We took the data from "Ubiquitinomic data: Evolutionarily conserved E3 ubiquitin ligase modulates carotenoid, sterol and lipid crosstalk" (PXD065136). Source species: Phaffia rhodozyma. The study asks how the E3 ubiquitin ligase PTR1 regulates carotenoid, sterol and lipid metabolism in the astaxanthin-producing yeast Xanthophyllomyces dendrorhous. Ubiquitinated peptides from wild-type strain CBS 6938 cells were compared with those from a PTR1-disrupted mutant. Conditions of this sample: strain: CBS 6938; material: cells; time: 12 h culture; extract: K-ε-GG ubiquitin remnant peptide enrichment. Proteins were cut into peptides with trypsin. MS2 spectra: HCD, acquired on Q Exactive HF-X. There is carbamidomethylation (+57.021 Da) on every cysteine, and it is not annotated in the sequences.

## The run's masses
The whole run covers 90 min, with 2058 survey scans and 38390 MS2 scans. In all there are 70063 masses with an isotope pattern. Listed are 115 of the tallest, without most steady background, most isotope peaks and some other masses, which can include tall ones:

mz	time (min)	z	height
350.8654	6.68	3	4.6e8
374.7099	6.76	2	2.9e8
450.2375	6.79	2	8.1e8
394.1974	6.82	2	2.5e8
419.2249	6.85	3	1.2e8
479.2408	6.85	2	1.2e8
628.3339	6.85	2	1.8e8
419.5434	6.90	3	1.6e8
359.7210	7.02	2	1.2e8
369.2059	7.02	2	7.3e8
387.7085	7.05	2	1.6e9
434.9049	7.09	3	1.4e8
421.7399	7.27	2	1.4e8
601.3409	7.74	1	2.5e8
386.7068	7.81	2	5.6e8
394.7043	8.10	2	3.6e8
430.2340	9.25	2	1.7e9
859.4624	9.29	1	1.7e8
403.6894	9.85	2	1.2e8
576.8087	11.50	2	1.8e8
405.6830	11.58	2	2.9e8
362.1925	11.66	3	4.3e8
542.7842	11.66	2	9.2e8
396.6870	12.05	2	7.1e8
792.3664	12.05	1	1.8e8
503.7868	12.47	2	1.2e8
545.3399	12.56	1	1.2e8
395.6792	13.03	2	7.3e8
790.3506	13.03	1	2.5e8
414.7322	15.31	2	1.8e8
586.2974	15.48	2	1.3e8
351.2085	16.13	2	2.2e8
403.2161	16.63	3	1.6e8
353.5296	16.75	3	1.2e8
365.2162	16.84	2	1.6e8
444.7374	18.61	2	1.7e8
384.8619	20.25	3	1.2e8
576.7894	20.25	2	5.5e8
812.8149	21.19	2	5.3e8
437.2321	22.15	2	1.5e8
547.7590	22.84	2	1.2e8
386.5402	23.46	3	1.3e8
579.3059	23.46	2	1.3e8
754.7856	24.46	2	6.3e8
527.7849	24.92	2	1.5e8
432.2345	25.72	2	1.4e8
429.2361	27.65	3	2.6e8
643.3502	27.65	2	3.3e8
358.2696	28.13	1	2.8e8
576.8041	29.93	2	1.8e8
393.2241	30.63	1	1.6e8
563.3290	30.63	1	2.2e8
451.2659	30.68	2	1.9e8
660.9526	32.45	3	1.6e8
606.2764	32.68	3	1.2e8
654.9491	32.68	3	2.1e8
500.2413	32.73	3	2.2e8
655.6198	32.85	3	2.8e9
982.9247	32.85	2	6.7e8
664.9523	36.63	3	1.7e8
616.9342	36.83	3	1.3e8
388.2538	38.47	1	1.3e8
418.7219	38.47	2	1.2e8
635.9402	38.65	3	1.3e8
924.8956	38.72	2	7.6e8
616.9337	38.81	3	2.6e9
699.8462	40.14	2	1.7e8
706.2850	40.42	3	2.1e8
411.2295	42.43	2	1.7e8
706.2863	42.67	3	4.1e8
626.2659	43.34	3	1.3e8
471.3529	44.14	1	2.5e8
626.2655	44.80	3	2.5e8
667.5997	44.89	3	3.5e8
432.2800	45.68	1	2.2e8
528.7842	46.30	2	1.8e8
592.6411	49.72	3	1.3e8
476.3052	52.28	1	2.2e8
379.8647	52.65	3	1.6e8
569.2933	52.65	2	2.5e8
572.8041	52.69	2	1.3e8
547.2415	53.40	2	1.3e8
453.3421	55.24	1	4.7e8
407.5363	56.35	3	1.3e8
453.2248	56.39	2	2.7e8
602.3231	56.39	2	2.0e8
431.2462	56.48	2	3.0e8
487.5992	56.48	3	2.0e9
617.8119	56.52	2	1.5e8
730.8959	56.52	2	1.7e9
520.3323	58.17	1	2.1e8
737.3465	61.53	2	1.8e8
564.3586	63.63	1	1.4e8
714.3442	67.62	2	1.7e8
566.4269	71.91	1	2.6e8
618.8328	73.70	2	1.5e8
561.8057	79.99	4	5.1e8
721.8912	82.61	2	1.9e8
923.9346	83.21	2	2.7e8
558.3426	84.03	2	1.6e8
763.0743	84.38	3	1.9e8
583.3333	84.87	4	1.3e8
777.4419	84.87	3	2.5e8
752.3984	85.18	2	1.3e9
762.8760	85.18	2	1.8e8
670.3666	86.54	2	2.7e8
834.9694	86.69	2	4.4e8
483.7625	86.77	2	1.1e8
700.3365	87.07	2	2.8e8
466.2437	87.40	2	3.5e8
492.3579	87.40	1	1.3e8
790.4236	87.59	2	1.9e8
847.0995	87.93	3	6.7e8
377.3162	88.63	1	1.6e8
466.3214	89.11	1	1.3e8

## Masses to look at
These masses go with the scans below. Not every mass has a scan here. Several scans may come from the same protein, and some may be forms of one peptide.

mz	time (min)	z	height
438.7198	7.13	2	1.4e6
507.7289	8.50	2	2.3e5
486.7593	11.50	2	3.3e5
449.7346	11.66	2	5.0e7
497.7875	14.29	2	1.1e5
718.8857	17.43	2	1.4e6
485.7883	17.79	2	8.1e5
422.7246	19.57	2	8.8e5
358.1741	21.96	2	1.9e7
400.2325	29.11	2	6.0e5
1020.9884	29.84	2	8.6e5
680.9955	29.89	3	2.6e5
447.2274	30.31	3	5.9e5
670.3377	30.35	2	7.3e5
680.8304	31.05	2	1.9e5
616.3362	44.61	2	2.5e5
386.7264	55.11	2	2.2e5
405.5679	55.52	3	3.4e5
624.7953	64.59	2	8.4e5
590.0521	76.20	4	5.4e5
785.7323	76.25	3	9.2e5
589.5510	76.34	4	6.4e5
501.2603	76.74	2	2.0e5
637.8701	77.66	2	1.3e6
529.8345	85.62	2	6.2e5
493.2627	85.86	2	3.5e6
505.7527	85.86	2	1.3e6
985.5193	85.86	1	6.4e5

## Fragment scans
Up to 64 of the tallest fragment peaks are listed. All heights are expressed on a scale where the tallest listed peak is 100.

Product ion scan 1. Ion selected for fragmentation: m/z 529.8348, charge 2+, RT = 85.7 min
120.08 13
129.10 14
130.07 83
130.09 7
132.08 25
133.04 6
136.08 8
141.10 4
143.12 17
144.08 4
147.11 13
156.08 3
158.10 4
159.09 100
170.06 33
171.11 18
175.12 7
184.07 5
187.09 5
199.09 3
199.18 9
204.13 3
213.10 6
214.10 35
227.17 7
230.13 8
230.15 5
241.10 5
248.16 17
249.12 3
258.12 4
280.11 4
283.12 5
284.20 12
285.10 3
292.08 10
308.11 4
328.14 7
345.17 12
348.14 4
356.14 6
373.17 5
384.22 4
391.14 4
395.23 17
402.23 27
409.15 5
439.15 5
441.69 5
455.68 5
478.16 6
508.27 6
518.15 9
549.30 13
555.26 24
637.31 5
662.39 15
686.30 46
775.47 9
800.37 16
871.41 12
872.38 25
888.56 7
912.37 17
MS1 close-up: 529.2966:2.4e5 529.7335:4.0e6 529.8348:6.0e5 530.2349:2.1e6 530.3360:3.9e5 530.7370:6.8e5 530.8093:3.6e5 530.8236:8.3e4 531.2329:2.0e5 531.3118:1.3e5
Rank 1: AVLLLFPTGK [0.99]
Fragment assignments: 120.08 imm(F), 129.10 y1-H2O, 130.09 y1-NH3, 143.12 a2, 147.11 y1, 171.11 b2, 204.13 y2, 284.20 b3, 384.22 y4-H2O, 402.23 y4, 549.30 y5, 662.39 y6, 775.47 y7, 888.56 y8
Looks chimeric with: WAYEWFR, charge 2, m/z 529.25; its peaks: 175.12 y1, 258.12 b2, 508.27 y3, 637.31 y4, 800.37 y5, 871.41 y6

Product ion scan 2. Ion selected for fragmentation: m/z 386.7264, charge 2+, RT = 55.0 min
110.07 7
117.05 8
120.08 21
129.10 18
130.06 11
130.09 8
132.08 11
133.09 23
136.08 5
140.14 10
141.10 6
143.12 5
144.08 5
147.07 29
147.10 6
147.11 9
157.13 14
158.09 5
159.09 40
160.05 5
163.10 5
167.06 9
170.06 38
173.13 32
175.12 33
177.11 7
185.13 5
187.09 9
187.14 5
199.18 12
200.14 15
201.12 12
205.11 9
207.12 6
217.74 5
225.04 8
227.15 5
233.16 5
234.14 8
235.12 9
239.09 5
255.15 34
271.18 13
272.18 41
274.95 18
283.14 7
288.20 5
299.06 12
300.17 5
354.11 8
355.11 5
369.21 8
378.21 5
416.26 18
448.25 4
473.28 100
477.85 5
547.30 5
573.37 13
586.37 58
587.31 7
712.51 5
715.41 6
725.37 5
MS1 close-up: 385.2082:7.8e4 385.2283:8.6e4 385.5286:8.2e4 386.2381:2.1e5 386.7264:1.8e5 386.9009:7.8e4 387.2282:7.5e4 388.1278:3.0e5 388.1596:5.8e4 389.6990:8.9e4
Rank 1: WLGGAIR [0.99]
Fragment assignments: 158.09 y1-NH3, 159.09 imm(W), 175.12 y1, 271.18 y2-NH3, 272.18 a2, 288.20 y2, 300.17 b2, 378.21 parent-NH3++, 416.26 y4, 473.28 y5, 586.37 y6

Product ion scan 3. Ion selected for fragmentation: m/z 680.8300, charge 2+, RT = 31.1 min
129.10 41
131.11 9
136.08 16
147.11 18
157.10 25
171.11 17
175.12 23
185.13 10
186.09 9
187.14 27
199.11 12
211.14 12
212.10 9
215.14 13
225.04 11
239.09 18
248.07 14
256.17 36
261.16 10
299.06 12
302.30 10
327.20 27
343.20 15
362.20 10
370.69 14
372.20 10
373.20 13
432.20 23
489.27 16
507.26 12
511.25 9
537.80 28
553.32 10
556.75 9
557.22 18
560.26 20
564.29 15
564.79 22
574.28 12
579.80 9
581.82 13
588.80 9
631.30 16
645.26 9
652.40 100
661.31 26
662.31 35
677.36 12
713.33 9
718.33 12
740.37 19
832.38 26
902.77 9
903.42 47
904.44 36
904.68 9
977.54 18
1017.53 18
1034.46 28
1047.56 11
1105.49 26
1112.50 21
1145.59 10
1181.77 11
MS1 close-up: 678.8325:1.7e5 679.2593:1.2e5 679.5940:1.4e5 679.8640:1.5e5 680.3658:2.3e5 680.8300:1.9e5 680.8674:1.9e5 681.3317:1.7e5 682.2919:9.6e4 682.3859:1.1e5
Rank 1: GVVAMANSGPDTNK [0.99]
Fragment assignments: 129.10 a2, 147.11 y1, 157.10 b2, 256.17 b3, 261.16 y2, 327.20 b4, 362.20 y3, 574.28 y5, 631.30 y6, 713.33 b8-NH3, 718.33 y7, 832.38 y8, 903.42 y9, 1034.46 y10, 1105.49 y11

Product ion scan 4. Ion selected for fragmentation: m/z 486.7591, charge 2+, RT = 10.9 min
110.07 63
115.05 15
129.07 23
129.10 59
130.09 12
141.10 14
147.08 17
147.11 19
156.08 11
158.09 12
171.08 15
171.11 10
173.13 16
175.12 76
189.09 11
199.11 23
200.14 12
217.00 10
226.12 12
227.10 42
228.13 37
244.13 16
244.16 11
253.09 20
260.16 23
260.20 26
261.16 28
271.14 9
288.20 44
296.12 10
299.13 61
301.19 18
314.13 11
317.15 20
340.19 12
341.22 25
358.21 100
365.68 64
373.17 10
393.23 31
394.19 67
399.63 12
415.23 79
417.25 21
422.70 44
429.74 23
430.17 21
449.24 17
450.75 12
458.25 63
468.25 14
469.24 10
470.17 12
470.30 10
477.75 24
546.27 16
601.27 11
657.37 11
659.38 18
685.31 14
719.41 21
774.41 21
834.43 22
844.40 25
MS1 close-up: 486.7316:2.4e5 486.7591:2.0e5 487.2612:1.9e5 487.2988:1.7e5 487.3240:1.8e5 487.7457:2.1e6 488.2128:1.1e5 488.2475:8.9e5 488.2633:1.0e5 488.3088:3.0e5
Rank 1: DRTIEGGPK [0.80]
Fragment assignments: 129.10 y1-H2O, 130.09 y1-NH3, 147.11 y1, 244.13 y5++, 244.16 y2, 301.19 y3, 358.21 y4, 469.24 b4-NH3, 477.75 parent-H2O++

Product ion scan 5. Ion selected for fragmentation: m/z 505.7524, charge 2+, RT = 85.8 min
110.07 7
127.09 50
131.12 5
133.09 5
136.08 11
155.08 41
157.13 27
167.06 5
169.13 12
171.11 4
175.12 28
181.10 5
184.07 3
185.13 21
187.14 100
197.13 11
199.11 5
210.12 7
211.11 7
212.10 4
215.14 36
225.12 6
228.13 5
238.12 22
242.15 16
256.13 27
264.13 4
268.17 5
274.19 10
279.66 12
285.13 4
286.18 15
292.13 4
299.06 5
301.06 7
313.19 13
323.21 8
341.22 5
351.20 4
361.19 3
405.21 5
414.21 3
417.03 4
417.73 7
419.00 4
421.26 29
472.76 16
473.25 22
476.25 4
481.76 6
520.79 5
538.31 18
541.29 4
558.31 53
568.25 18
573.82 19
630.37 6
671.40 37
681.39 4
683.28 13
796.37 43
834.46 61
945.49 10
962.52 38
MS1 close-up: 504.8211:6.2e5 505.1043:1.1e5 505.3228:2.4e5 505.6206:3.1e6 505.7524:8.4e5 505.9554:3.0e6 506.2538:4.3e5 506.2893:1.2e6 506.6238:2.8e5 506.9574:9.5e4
Rank 1: TILDMFDR [0.75]
Fragment assignments: 175.12 y1, 187.14 a2, 197.13 b2-H2O, 215.14 b2, 568.25 y4, 683.28 y5, 796.37 y6
Looks chimeric with: GPTLALQYLHFVR, charge 3, m/z 505.62; its peaks: 155.08 b2, 256.13 b3, 274.19 y2, 421.26 y3, 558.31 y4, 671.40 y5, 681.39 b7, 834.46 y6, 962.52 y7

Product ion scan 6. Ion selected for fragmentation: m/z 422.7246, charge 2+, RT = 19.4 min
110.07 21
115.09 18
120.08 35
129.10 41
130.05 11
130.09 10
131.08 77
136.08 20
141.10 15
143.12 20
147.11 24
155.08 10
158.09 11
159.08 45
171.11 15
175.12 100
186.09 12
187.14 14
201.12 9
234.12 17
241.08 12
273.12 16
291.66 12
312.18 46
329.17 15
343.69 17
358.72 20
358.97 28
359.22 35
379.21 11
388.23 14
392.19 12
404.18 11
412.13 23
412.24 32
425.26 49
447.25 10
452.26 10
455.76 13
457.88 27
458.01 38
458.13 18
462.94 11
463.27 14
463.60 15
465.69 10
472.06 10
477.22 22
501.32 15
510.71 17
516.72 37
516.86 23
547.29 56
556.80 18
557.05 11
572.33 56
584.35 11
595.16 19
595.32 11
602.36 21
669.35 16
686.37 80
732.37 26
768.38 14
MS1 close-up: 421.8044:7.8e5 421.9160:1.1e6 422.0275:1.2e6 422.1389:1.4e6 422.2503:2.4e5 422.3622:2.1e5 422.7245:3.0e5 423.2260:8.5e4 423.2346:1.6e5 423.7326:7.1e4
Rank 1: SANFIHR [0.99]
Fragment assignments: 110.07 imm(H), 120.08 imm(F), 131.08 a2, 158.09 y1-NH3, 159.08 b2, 175.12 y1, 273.12 b3, 312.18 y2, 343.69 y5++, 379.21 y6++, 425.26 y3, 572.33 y4, 669.35 y5-NH3, 686.37 y5

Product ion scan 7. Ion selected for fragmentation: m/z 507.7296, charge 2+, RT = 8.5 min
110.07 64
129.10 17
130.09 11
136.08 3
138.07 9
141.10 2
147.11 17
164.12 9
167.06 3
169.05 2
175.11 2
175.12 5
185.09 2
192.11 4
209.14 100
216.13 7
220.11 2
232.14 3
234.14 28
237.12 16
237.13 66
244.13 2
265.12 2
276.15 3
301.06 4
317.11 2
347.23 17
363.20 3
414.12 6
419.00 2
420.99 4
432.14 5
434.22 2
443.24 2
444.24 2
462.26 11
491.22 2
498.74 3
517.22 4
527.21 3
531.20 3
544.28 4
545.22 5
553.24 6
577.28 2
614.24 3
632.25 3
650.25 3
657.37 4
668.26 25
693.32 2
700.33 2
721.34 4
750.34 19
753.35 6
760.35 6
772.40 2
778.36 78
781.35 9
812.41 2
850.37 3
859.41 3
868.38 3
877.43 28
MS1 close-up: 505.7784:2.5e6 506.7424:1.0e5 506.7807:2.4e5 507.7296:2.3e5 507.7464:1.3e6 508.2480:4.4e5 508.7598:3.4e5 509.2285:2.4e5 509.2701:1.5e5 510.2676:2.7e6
Rank 1: TYGSQDSTR [0.90]
Fragment assignments: 136.08 imm(Y), 175.12 y1, 237.12 a2, 265.12 b2, 363.20 y3, 693.32 y6, 750.34 y7
Looks chimeric with: HVGGSDDLSK, charge 2, m/z 507.75; its peaks: 147.11 y1, 234.14 y2, 237.13 b2, 347.23 y3, 462.26 y4, 553.24 b6, 577.28 y5, 668.26 b7, 721.34 y7, 778.36 y8, 781.35 b8, 868.38 b9, 877.43 y9

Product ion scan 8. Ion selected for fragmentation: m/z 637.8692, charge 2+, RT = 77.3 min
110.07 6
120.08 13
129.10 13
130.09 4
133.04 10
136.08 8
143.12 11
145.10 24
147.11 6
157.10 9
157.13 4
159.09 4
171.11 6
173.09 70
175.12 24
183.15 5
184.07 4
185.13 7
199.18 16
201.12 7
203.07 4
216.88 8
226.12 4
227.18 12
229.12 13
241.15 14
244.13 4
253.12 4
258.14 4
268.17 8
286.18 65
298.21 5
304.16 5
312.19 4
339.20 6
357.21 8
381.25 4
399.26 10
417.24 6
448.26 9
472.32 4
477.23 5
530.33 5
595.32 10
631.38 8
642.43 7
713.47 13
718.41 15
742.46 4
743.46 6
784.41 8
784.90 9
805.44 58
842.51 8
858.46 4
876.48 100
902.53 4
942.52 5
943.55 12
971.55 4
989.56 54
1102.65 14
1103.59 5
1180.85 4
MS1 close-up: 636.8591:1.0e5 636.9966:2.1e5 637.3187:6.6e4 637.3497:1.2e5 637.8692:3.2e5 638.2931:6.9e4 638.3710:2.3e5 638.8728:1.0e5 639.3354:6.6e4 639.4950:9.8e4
Rank 1: TALLASSTLLER [0.99]
Fragment assignments: 145.10 a2, 157.13 internal AL-CO, 173.09 b2, 175.12 y1, 185.13 internal AL, 199.18 internal LL-CO, 227.18 internal LL, 268.17 b3-H2O, 286.18 b3, 298.21 internal ALL, 304.16 y2, 381.25 b4-H2O, 399.26 b4, 417.24 y3, 530.33 y4, 631.38 y5, 718.41 y6, 805.44 y7, 858.46 y8-H2O, 876.48 y8, 971.55 y9-H2O, 989.56 y9, 1102.65 y10

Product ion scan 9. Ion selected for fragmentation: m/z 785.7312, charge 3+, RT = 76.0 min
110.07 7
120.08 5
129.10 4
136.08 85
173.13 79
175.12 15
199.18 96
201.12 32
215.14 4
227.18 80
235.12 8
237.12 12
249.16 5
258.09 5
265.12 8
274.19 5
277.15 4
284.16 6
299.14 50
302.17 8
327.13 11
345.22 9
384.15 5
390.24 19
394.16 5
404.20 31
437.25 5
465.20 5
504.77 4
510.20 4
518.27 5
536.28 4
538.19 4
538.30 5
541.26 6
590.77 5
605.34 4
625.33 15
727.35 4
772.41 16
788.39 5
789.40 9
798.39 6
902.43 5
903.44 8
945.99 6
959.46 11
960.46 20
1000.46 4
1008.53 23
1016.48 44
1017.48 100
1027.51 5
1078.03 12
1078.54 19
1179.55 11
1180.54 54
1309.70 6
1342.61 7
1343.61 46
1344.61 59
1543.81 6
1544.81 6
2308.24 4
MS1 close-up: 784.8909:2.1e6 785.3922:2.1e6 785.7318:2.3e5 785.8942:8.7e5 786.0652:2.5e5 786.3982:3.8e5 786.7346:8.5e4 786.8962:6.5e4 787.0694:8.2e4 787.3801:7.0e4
Rank 1: TVTYEAFPHSTLPLASVHPCK [0.99]
Fragment assignments: 110.07 imm(H), 120.08 imm(F), 129.10 y1-H2O, 136.08 imm(Y), 173.13 a2, 201.12 b2, 284.16 b3-H2O, 302.17 b3, 394.16 internal TYE, 404.20 y3, 465.20 internal TYEA, 504.77 y9++, 536.28 internal PHSTL, 541.26 y4, 605.34 internal PLASVH, 727.35 y6, 772.41 y14++, 798.39 y7, 945.99 y17++, 1008.53 y9, 1027.51 y18++, 1078.03 y19++, 1078.54 y19++ isotope, 1309.70 y12, 1543.81 y14, 1544.81 y14 isotope
Looks chimeric with: LIYYGGNYSTYVR, charge 2, m/z 784.89; its peaks: 175.12 y1, 227.18 b2, 274.19 y2, 390.24 b3, 437.25 y3, 538.30 y4, 625.33 y5, 788.39 y6, 902.43 y7, 959.46 y8, 1016.48 y9, 1179.55 y10, 1342.61 y11

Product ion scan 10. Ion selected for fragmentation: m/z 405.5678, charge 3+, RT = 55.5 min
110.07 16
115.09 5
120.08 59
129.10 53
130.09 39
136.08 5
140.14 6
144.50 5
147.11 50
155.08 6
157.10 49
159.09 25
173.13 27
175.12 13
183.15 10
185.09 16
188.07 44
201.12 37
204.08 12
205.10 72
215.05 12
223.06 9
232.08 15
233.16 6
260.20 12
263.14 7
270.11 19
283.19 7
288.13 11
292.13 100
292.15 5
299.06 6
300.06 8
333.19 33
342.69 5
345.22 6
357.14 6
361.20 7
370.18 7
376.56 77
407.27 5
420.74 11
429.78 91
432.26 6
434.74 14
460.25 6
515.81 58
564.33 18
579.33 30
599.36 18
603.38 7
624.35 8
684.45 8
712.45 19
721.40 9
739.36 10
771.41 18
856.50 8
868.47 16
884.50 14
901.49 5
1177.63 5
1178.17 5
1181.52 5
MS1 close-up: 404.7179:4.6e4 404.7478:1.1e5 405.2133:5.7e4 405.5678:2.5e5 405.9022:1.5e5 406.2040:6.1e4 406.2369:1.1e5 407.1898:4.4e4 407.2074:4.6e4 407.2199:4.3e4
Rank 1: SPGDVRPVFLK [0.99]
Fragment assignments: 120.08 imm(F), 129.10 y1-H2O, 130.09 y1-NH3, 147.11 y1, 157.10 a2, 185.09 b2, 260.20 y2, 270.11 internal PGD, 357.14 b4, 376.56 y10+++, 407.27 y3, 429.78 y7++, 515.81 y9++, 564.33 y10++, 603.38 y5

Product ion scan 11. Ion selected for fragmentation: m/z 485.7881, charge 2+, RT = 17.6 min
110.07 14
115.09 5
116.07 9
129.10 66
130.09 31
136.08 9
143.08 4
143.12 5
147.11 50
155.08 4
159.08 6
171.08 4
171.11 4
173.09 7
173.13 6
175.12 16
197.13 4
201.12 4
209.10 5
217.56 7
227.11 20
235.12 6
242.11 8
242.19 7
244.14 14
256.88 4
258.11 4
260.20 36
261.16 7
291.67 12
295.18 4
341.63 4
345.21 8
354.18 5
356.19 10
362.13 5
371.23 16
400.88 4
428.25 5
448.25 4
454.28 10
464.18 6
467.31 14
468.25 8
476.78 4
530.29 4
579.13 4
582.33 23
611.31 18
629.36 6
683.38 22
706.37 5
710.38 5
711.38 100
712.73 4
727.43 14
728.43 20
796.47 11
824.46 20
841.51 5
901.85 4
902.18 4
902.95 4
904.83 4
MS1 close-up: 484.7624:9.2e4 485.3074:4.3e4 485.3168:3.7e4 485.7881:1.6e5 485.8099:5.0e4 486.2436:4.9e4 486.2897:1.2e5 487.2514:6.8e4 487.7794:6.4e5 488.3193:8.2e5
Rank 1: SRPLQEIK [0.70]
Fragment assignments: 129.10 y1-H2O, 130.09 y1-NH3, 147.11 y1, 227.11 b2-NH3, 242.19 y2-H2O, 244.14 b2, 258.11 internal QE, 260.20 y2, 291.67 b5++, 356.19 b6++, 371.23 y3-H2O, 454.28 b4, 468.25 internal PLQE, 476.78 parent-H2O++, 582.33 b5, 683.38 a6, 711.38 b6, 727.43 y6, 796.47 a7, 824.46 b7

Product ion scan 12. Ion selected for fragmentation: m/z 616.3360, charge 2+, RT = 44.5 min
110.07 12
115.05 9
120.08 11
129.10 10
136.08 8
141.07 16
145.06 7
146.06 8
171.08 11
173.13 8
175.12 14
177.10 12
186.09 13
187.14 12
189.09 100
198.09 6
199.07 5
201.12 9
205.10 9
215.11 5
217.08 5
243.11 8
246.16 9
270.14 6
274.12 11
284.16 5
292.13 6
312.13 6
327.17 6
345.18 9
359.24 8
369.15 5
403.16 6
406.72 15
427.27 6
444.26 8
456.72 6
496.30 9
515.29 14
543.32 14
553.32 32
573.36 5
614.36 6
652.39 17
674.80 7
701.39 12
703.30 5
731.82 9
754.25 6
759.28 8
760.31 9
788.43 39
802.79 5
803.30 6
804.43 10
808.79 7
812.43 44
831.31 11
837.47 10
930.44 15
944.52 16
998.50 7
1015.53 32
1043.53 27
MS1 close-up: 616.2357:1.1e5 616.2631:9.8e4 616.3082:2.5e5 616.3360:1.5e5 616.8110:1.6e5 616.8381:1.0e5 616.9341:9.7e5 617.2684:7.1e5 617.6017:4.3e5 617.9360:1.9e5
Rank 1: SSLGVSSVTAPAR [0.98]
Fragment assignments: 175.12 y1, 246.16 y2, 270.14 b3-H2O, 327.17 b4-H2O, 345.18 b4, 515.29 y5, 614.36 y6, 701.39 y7, 788.43 y8, 944.52 y10

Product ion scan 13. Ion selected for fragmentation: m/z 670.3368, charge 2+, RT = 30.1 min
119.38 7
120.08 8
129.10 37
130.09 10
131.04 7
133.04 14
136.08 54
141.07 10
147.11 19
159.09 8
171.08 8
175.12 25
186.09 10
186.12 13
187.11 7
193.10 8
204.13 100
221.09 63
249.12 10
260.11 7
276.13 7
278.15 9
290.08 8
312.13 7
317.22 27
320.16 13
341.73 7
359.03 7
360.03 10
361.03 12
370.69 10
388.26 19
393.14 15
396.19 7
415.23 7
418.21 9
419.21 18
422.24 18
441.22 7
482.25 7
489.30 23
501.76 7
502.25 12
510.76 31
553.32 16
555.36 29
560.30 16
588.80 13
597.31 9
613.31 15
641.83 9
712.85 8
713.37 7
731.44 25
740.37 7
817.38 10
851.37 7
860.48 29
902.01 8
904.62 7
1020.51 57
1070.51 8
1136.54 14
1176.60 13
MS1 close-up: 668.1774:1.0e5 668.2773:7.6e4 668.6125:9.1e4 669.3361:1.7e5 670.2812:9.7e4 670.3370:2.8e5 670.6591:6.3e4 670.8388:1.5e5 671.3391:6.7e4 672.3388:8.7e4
Rank 1: YGVCEK(gg)TAIGK [0.99]
Fragment assignments: 129.10 y1-H2O, 130.09 y1-NH3, 133.04 imm(C(cam)), 136.08 imm(Y), 147.11 y1, 186.12 y2-H2O, 187.11 y2-NH3, 193.10 a2, 204.13 y2, 221.09 b2, 260.11 internal VC, 290.08 internal CE, 317.22 y3, 320.16 b3, 388.26 y4, 415.23 internal K(gg)TA, 489.30 y5, 501.76 y8-H2O++, 502.25 y8-NH3++, 510.76 y8++, 560.30 y9++, 588.80 y10++, 731.44 y6, 851.37 b6, 860.48 y7, 1020.51 y8, 1136.54 b9, 1176.60 y10

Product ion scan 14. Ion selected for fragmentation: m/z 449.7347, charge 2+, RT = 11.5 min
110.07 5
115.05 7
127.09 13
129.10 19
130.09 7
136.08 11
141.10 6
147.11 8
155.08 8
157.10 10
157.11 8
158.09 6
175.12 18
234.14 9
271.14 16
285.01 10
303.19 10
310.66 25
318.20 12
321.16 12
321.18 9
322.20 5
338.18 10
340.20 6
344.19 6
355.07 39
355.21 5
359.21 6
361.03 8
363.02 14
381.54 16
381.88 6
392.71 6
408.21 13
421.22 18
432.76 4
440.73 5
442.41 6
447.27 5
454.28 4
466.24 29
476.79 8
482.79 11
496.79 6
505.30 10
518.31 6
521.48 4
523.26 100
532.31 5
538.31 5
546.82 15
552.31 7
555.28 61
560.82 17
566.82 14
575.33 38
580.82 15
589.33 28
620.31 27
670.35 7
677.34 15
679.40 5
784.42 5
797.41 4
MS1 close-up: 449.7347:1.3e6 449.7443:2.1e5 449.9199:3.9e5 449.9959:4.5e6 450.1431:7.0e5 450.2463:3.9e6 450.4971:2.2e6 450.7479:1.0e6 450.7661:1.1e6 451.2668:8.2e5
Rank 1: not identified

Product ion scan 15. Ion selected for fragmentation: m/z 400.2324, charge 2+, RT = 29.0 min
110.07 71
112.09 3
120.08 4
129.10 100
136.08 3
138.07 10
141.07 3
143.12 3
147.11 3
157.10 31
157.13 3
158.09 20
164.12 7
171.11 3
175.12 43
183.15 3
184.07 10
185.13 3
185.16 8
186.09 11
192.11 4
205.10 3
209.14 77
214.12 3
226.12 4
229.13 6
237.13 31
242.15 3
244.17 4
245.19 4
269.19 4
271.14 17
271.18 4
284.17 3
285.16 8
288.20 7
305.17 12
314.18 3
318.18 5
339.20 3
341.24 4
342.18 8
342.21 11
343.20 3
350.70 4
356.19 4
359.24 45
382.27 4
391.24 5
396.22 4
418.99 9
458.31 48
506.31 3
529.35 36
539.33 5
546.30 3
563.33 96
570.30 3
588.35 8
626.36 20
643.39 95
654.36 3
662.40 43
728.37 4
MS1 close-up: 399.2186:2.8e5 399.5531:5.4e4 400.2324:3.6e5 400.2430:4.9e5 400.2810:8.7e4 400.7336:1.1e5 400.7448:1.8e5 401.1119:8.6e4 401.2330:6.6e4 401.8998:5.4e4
Rank 1: HVGFLAR [0.98]
Fragment assignments: 110.07 imm(H), 112.09 imm(R-NH3), 120.08 imm(F), 129.10 internal VG-CO, 157.10 internal VG, 157.13 internal LA-CO, 158.09 y1-NH3, 175.12 y1, 185.13 internal LA, 205.10 internal GF, 209.14 a2, 229.13 y2-NH3, 237.13 b2, 318.18 internal GFL, 342.21 y3-NH3, 359.24 y3, 506.31 y4, 546.30 y5-NH3, 563.33 y5, 662.40 y6

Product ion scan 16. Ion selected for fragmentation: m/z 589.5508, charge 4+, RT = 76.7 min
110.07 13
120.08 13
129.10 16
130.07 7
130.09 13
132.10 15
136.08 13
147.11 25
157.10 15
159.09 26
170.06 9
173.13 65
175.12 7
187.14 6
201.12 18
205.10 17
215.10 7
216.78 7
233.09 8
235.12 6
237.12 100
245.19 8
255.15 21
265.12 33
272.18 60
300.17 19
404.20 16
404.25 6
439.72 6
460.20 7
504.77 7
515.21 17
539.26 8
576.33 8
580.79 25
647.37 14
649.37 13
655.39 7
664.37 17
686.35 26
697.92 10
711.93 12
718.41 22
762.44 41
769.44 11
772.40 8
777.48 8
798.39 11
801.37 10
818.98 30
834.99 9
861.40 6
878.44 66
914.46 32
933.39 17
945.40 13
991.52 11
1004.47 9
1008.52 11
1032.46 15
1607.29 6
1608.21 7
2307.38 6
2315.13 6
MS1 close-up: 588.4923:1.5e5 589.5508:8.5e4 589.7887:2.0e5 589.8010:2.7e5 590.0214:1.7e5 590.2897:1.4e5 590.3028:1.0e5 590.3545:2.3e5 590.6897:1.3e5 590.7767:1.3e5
The same neutral mass as scan 9, at another charge. Shared peaks include scan 9's b2, y3, y7, y9, y9++ and y14++.
Rank 1: TVTYEAFPHSTLPLASVHPCK [0.90]
Fragment assignments: 110.07 imm(H), 120.08 imm(F), 129.10 y1-H2O, 130.09 y1-NH3, 136.08 imm(Y), 147.11 y1, 173.13 a2, 201.12 b2, 404.20 y3, 504.77 y9++, 772.40 y14++, 798.39 y7, 1008.52 y9

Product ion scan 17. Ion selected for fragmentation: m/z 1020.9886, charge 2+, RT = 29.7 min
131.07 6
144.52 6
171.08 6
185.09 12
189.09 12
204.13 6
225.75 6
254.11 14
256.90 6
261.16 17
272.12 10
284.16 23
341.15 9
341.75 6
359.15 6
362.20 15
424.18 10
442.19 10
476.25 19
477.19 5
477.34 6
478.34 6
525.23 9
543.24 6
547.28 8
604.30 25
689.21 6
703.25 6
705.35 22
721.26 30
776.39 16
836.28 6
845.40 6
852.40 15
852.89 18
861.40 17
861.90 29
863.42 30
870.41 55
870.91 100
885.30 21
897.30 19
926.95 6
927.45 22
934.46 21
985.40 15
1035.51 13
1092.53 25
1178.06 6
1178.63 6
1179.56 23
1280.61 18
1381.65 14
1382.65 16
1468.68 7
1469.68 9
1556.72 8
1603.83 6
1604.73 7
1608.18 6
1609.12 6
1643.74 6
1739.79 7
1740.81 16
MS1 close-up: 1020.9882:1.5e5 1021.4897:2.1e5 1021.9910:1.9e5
Rank 1: TSLPSSSTTSGTASATGANTGGK [0.99]
Fragment assignments: 171.08 b2-H2O, 185.09 internal PS, 189.09 b2, 204.13 y2, 254.11 internal PSS-H2O, 261.16 y3, 272.12 internal PSS, 284.16 b3-H2O, 359.15 internal PSSS, 362.20 y4, 476.25 y5, 547.28 y6, 604.30 y7, 705.35 y8, 776.39 y9, 845.40 y10-H2O, 861.40 y20-H2O++, 861.90 y20-H2O++ isotope, 863.42 y10, 870.41 y20++, 870.91 y20++ isotope, 926.95 y21++, 934.46 y11, 1035.51 y12, 1092.53 y13, 1179.56 y14, 1280.61 y15, 1381.65 y16, 1382.65 y16 isotope, 1468.68 y17, 1469.68 y17 isotope, 1739.79 y20

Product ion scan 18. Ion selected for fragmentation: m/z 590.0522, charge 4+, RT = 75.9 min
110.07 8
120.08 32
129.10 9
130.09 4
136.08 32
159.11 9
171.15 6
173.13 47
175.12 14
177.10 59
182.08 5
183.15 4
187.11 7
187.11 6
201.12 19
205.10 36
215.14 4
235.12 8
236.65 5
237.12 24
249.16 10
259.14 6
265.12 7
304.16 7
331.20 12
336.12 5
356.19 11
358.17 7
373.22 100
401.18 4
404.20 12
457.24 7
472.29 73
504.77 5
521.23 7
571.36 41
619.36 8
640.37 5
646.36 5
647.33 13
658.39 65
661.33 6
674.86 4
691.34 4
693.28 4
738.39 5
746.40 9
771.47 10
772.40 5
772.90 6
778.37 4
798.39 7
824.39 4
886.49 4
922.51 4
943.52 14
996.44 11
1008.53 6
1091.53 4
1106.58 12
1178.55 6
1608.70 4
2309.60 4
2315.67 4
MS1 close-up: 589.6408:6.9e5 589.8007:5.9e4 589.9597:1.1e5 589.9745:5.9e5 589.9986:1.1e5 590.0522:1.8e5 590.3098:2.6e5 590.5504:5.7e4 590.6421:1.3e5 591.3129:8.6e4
Rank 1: TVTYEAFPHSTLPLASVHPCK via the M+2 peak [0.80]
Fragment assignments: 110.07 imm(H), 120.08 imm(F), 129.10 y1-H2O, 130.09 y1-NH3, 136.08 imm(Y), 173.13 a2, 201.12 b2, 404.20 y3, 504.77 y9++, 772.40 y14++, 772.90 y14++ isotope, 798.39 y7, 1008.53 y9

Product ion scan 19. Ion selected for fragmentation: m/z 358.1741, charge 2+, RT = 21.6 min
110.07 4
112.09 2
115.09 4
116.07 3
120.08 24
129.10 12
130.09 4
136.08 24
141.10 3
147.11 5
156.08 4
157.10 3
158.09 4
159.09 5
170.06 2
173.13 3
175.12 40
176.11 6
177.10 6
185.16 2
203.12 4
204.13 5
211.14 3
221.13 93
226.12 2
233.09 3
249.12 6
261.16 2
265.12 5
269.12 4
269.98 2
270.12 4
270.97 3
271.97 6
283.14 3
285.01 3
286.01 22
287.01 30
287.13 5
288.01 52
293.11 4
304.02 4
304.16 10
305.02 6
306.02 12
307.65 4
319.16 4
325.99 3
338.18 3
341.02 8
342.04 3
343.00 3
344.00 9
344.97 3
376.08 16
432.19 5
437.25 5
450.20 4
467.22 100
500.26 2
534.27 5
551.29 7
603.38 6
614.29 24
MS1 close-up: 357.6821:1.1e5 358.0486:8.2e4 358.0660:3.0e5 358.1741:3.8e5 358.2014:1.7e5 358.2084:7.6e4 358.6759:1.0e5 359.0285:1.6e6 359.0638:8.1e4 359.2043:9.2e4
Rank 1: unassigned

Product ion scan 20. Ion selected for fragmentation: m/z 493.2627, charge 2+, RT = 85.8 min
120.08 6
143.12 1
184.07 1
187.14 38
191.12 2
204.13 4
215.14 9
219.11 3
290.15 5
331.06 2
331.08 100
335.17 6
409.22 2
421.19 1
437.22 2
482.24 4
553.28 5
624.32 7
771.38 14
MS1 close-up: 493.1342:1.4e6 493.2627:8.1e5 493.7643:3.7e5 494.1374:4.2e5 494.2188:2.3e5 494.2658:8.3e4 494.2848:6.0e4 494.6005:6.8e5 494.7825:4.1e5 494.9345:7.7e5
Rank 1: TLFAAFMGK [0.99]
Fragment assignments: 120.08 imm(F), 187.14 a2, 191.12 internal FA-CO, 204.13 y2, 215.14 b2, 219.11 internal FA, 290.15 internal FAA, 335.17 y3, 421.19 internal AAFM, 437.22 internal FAAF, 482.24 y4, 553.28 y5, 624.32 y6, 771.38 y7

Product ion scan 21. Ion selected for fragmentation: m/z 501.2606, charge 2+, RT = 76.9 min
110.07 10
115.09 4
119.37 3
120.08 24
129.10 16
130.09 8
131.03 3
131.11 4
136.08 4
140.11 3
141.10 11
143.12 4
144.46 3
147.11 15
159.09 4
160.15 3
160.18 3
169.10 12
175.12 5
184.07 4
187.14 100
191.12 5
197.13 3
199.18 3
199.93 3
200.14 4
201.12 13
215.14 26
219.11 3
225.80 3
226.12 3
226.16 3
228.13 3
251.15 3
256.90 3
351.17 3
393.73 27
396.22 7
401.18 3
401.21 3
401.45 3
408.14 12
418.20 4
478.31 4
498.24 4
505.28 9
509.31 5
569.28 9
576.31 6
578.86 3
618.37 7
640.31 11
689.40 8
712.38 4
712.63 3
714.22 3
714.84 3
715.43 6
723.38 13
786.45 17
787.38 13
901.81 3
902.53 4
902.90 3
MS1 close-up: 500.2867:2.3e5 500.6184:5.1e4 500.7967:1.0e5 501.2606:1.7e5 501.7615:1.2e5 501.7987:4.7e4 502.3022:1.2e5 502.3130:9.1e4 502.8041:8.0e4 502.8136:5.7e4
Relative to scan 20, the neutral mass is about 16.00 Da heavier. The peaks in common include scan 20's b2. Moved by the same mass: that scan's y3 to 351.17, y4 to 498.24, y5 to 569.28, y6 to 640.31, y7 to 787.38.
Rank 1: TLFAAFM(ox)GK [0.99]
Fragment assignments: 120.08 imm(F), 129.10 y1-H2O, 130.09 y1-NH3, 147.11 y1, 187.14 a2, 191.12 internal FA-CO, 197.13 b2-H2O, 215.14 b2, 219.11 internal FA, 351.17 y3, 498.24 y4, 505.28 y5-CH4SO, 569.28 y5, 576.31 y6-CH4SO, 640.31 y6, 723.38 y7-CH4SO, 787.38 y7

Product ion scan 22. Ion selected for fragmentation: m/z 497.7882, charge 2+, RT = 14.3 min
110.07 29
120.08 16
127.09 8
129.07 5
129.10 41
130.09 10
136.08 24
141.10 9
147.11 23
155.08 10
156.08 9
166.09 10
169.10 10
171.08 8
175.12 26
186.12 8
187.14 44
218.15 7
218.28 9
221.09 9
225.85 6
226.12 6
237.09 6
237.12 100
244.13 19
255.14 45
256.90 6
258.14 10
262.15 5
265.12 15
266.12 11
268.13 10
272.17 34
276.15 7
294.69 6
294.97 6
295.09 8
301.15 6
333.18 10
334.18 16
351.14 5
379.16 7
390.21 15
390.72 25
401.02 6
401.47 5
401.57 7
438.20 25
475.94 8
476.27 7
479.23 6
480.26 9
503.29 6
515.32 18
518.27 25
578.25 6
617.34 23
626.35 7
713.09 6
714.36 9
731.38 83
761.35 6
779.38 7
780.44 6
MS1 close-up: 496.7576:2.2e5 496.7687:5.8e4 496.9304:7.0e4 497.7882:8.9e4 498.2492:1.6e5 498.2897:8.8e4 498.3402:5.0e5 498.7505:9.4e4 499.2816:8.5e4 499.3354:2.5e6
Rank 1: TLHQPTVAK [0.70]
Fragment assignments: 110.07 imm(H), 129.10 y1-H2O, 130.09 y1-NH3, 147.11 y1, 187.14 a2, 218.15 y2, 390.72 y7++, 480.26 b4, 515.32 y5, 626.35 y6-NH3, 780.44 y7
Looks chimeric with: TYNVQQSR, charge 2, m/z 498.25; its peaks: 175.12 y1, 262.15 y2, 265.12 b2, 379.16 b3, 390.21 y3, 518.27 y4, 617.34 y5, 731.38 y6

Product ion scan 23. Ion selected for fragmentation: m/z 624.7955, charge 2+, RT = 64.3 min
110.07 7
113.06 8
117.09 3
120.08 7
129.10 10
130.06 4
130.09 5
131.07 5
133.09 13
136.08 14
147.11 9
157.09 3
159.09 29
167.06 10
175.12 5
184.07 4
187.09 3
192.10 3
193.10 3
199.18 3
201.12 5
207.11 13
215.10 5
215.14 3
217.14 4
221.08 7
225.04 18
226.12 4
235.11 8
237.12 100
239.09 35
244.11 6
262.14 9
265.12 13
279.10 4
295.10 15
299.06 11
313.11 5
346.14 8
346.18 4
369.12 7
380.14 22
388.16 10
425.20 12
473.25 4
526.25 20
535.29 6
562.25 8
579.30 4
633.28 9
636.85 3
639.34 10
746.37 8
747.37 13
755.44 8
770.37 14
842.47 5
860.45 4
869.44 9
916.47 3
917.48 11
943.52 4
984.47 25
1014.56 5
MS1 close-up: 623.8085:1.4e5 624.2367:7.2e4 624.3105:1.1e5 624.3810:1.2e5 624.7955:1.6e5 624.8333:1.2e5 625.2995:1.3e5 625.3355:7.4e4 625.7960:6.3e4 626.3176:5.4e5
Rank 1: TYDVMITYDK [0.99]
Fragment assignments: 129.10 y1-H2O, 130.09 y1-NH3, 136.08 imm(Y), 147.11 y1, 215.10 internal DV, 215.14 internal IT, 237.12 a2, 262.14 y2, 265.12 b2, 279.10 internal YD, 346.14 internal DVM, 346.18 internal MIT, 380.14 b3, 425.20 y3, 526.25 y4, 639.34 y5, 770.37 y6, 869.44 y7, 984.47 y8

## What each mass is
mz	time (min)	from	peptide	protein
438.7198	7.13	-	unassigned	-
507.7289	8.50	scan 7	TYGSQDSTR	STE12 (A0A0F7SUR6)
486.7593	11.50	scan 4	DRTIEGGPK (uncertain)	-
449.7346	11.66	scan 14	unassigned	-
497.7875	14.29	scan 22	TLHQPTVAK (uncertain)	STE12 (A0A0F7SUR6), if the peptide is right
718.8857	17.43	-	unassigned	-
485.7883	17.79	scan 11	SRPLQEIK (uncertain)	Peptidyl-prolyl cis-trans isomerase (A0A0F7SK96), if the peptide is right
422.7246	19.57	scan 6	SANFIHR	non-specific serine/threonine protein kinase (A0A0F7SY02)
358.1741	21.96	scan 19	unassigned	-
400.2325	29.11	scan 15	HVGFLAR	Inner nuclear membrane protein MAN1 (A0A0F7SVX5)
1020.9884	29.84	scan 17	TSLPSSSTTSGTASATGANTGGK	Autophagy-related protein 3 (A0A0F7SX89)
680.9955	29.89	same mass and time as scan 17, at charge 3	TSLPSSSTTSGTASATGANTGGK	Autophagy-related protein 3 (A0A0F7SX89)
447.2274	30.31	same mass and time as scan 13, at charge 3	YGVCEK(gg)TAIGK	non-specific serine/threonine protein kinase (A0A0F7SY02)
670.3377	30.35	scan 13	YGVCEK(gg)TAIGK	non-specific serine/threonine protein kinase (A0A0F7SY02)
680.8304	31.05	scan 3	GVVAMANSGPDTNK	Peptidyl-prolyl cis-trans isomerase (A0A0F7SK96)
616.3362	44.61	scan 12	SSLGVSSVTAPAR	Inner nuclear membrane protein MAN1 (A0A0F7SVX5)
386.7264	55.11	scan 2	WLGGAIR	Autophagy-related protein 3 (A0A0F7SX89)
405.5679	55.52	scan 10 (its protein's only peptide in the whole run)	SPGDVRPVFLK	Exosomal 3'-5' exoribonuclease complex, subunit Rrp41 and related exoribonucleases (A0A0F7SKA9) (rests on one peptide)
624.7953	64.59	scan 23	TYDVMITYDK	Autophagy-related protein 3 (A0A0F7SX89)
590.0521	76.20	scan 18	TVTYEAFPHSTLPLASVHPCK via the M+2 peak (uncertain)	Autophagy-related protein 3 (A0A0F7SX89), if the peptide is right
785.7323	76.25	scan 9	TVTYEAFPHSTLPLASVHPCK	Autophagy-related protein 3 (A0A0F7SX89)
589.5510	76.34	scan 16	TVTYEAFPHSTLPLASVHPCK	Autophagy-related protein 3 (A0A0F7SX89)
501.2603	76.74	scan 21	TLFAAFM(ox)GK	Uncharacterized conserved protein (A0A0F7SMS9)
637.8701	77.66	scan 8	TALLASSTLLER	Ubiquitin carboxyl-terminal hydrolase (A0A0F7SJM2)
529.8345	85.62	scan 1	AVLLLFPTGK	Ubiquitin carboxyl-terminal hydrolase (A0A0F7SJM2)
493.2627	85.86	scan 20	TLFAAFMGK	Uncharacterized conserved protein (A0A0F7SMS9)
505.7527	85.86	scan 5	TILDMFDR (uncertain)	Uncharacterized conserved protein (A0A0F7SMS9), if the peptide is right
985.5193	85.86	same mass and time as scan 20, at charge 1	TLFAAFMGK	Uncharacterized conserved protein (A0A0F7SMS9)

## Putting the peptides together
- Scans 1 and 8: 2 peptides of Ubiquitin carboxyl-terminal hydrolase (A0A0F7SJM2, Phaffia rhodozyma). These scans cover residues 57-66 and 144-155 of its 247 residues.
- Scans 2, 9, 16, 17 and 23: 4 peptides of Autophagy-related protein 3 (A0A0F7SX89, Phaffia rhodozyma). These scans cover residues 240-249, 285-305, 333-355 and 364-370 of its 428 residues. Scan 18 may belong here too.
- Scans 6 and 13: 2 peptides of non-specific serine/threonine protein kinase (A0A0F7SY02, Phaffia rhodozyma). These scans cover residues 166-172 and 426-436 of its 710 residues.
- Scans 12 and 15: 2 peptides of Inner nuclear membrane protein MAN1 (A0A0F7SVX5, Phaffia rhodozyma). These scans cover residues 231-243 and 579-585 of its 814 residues.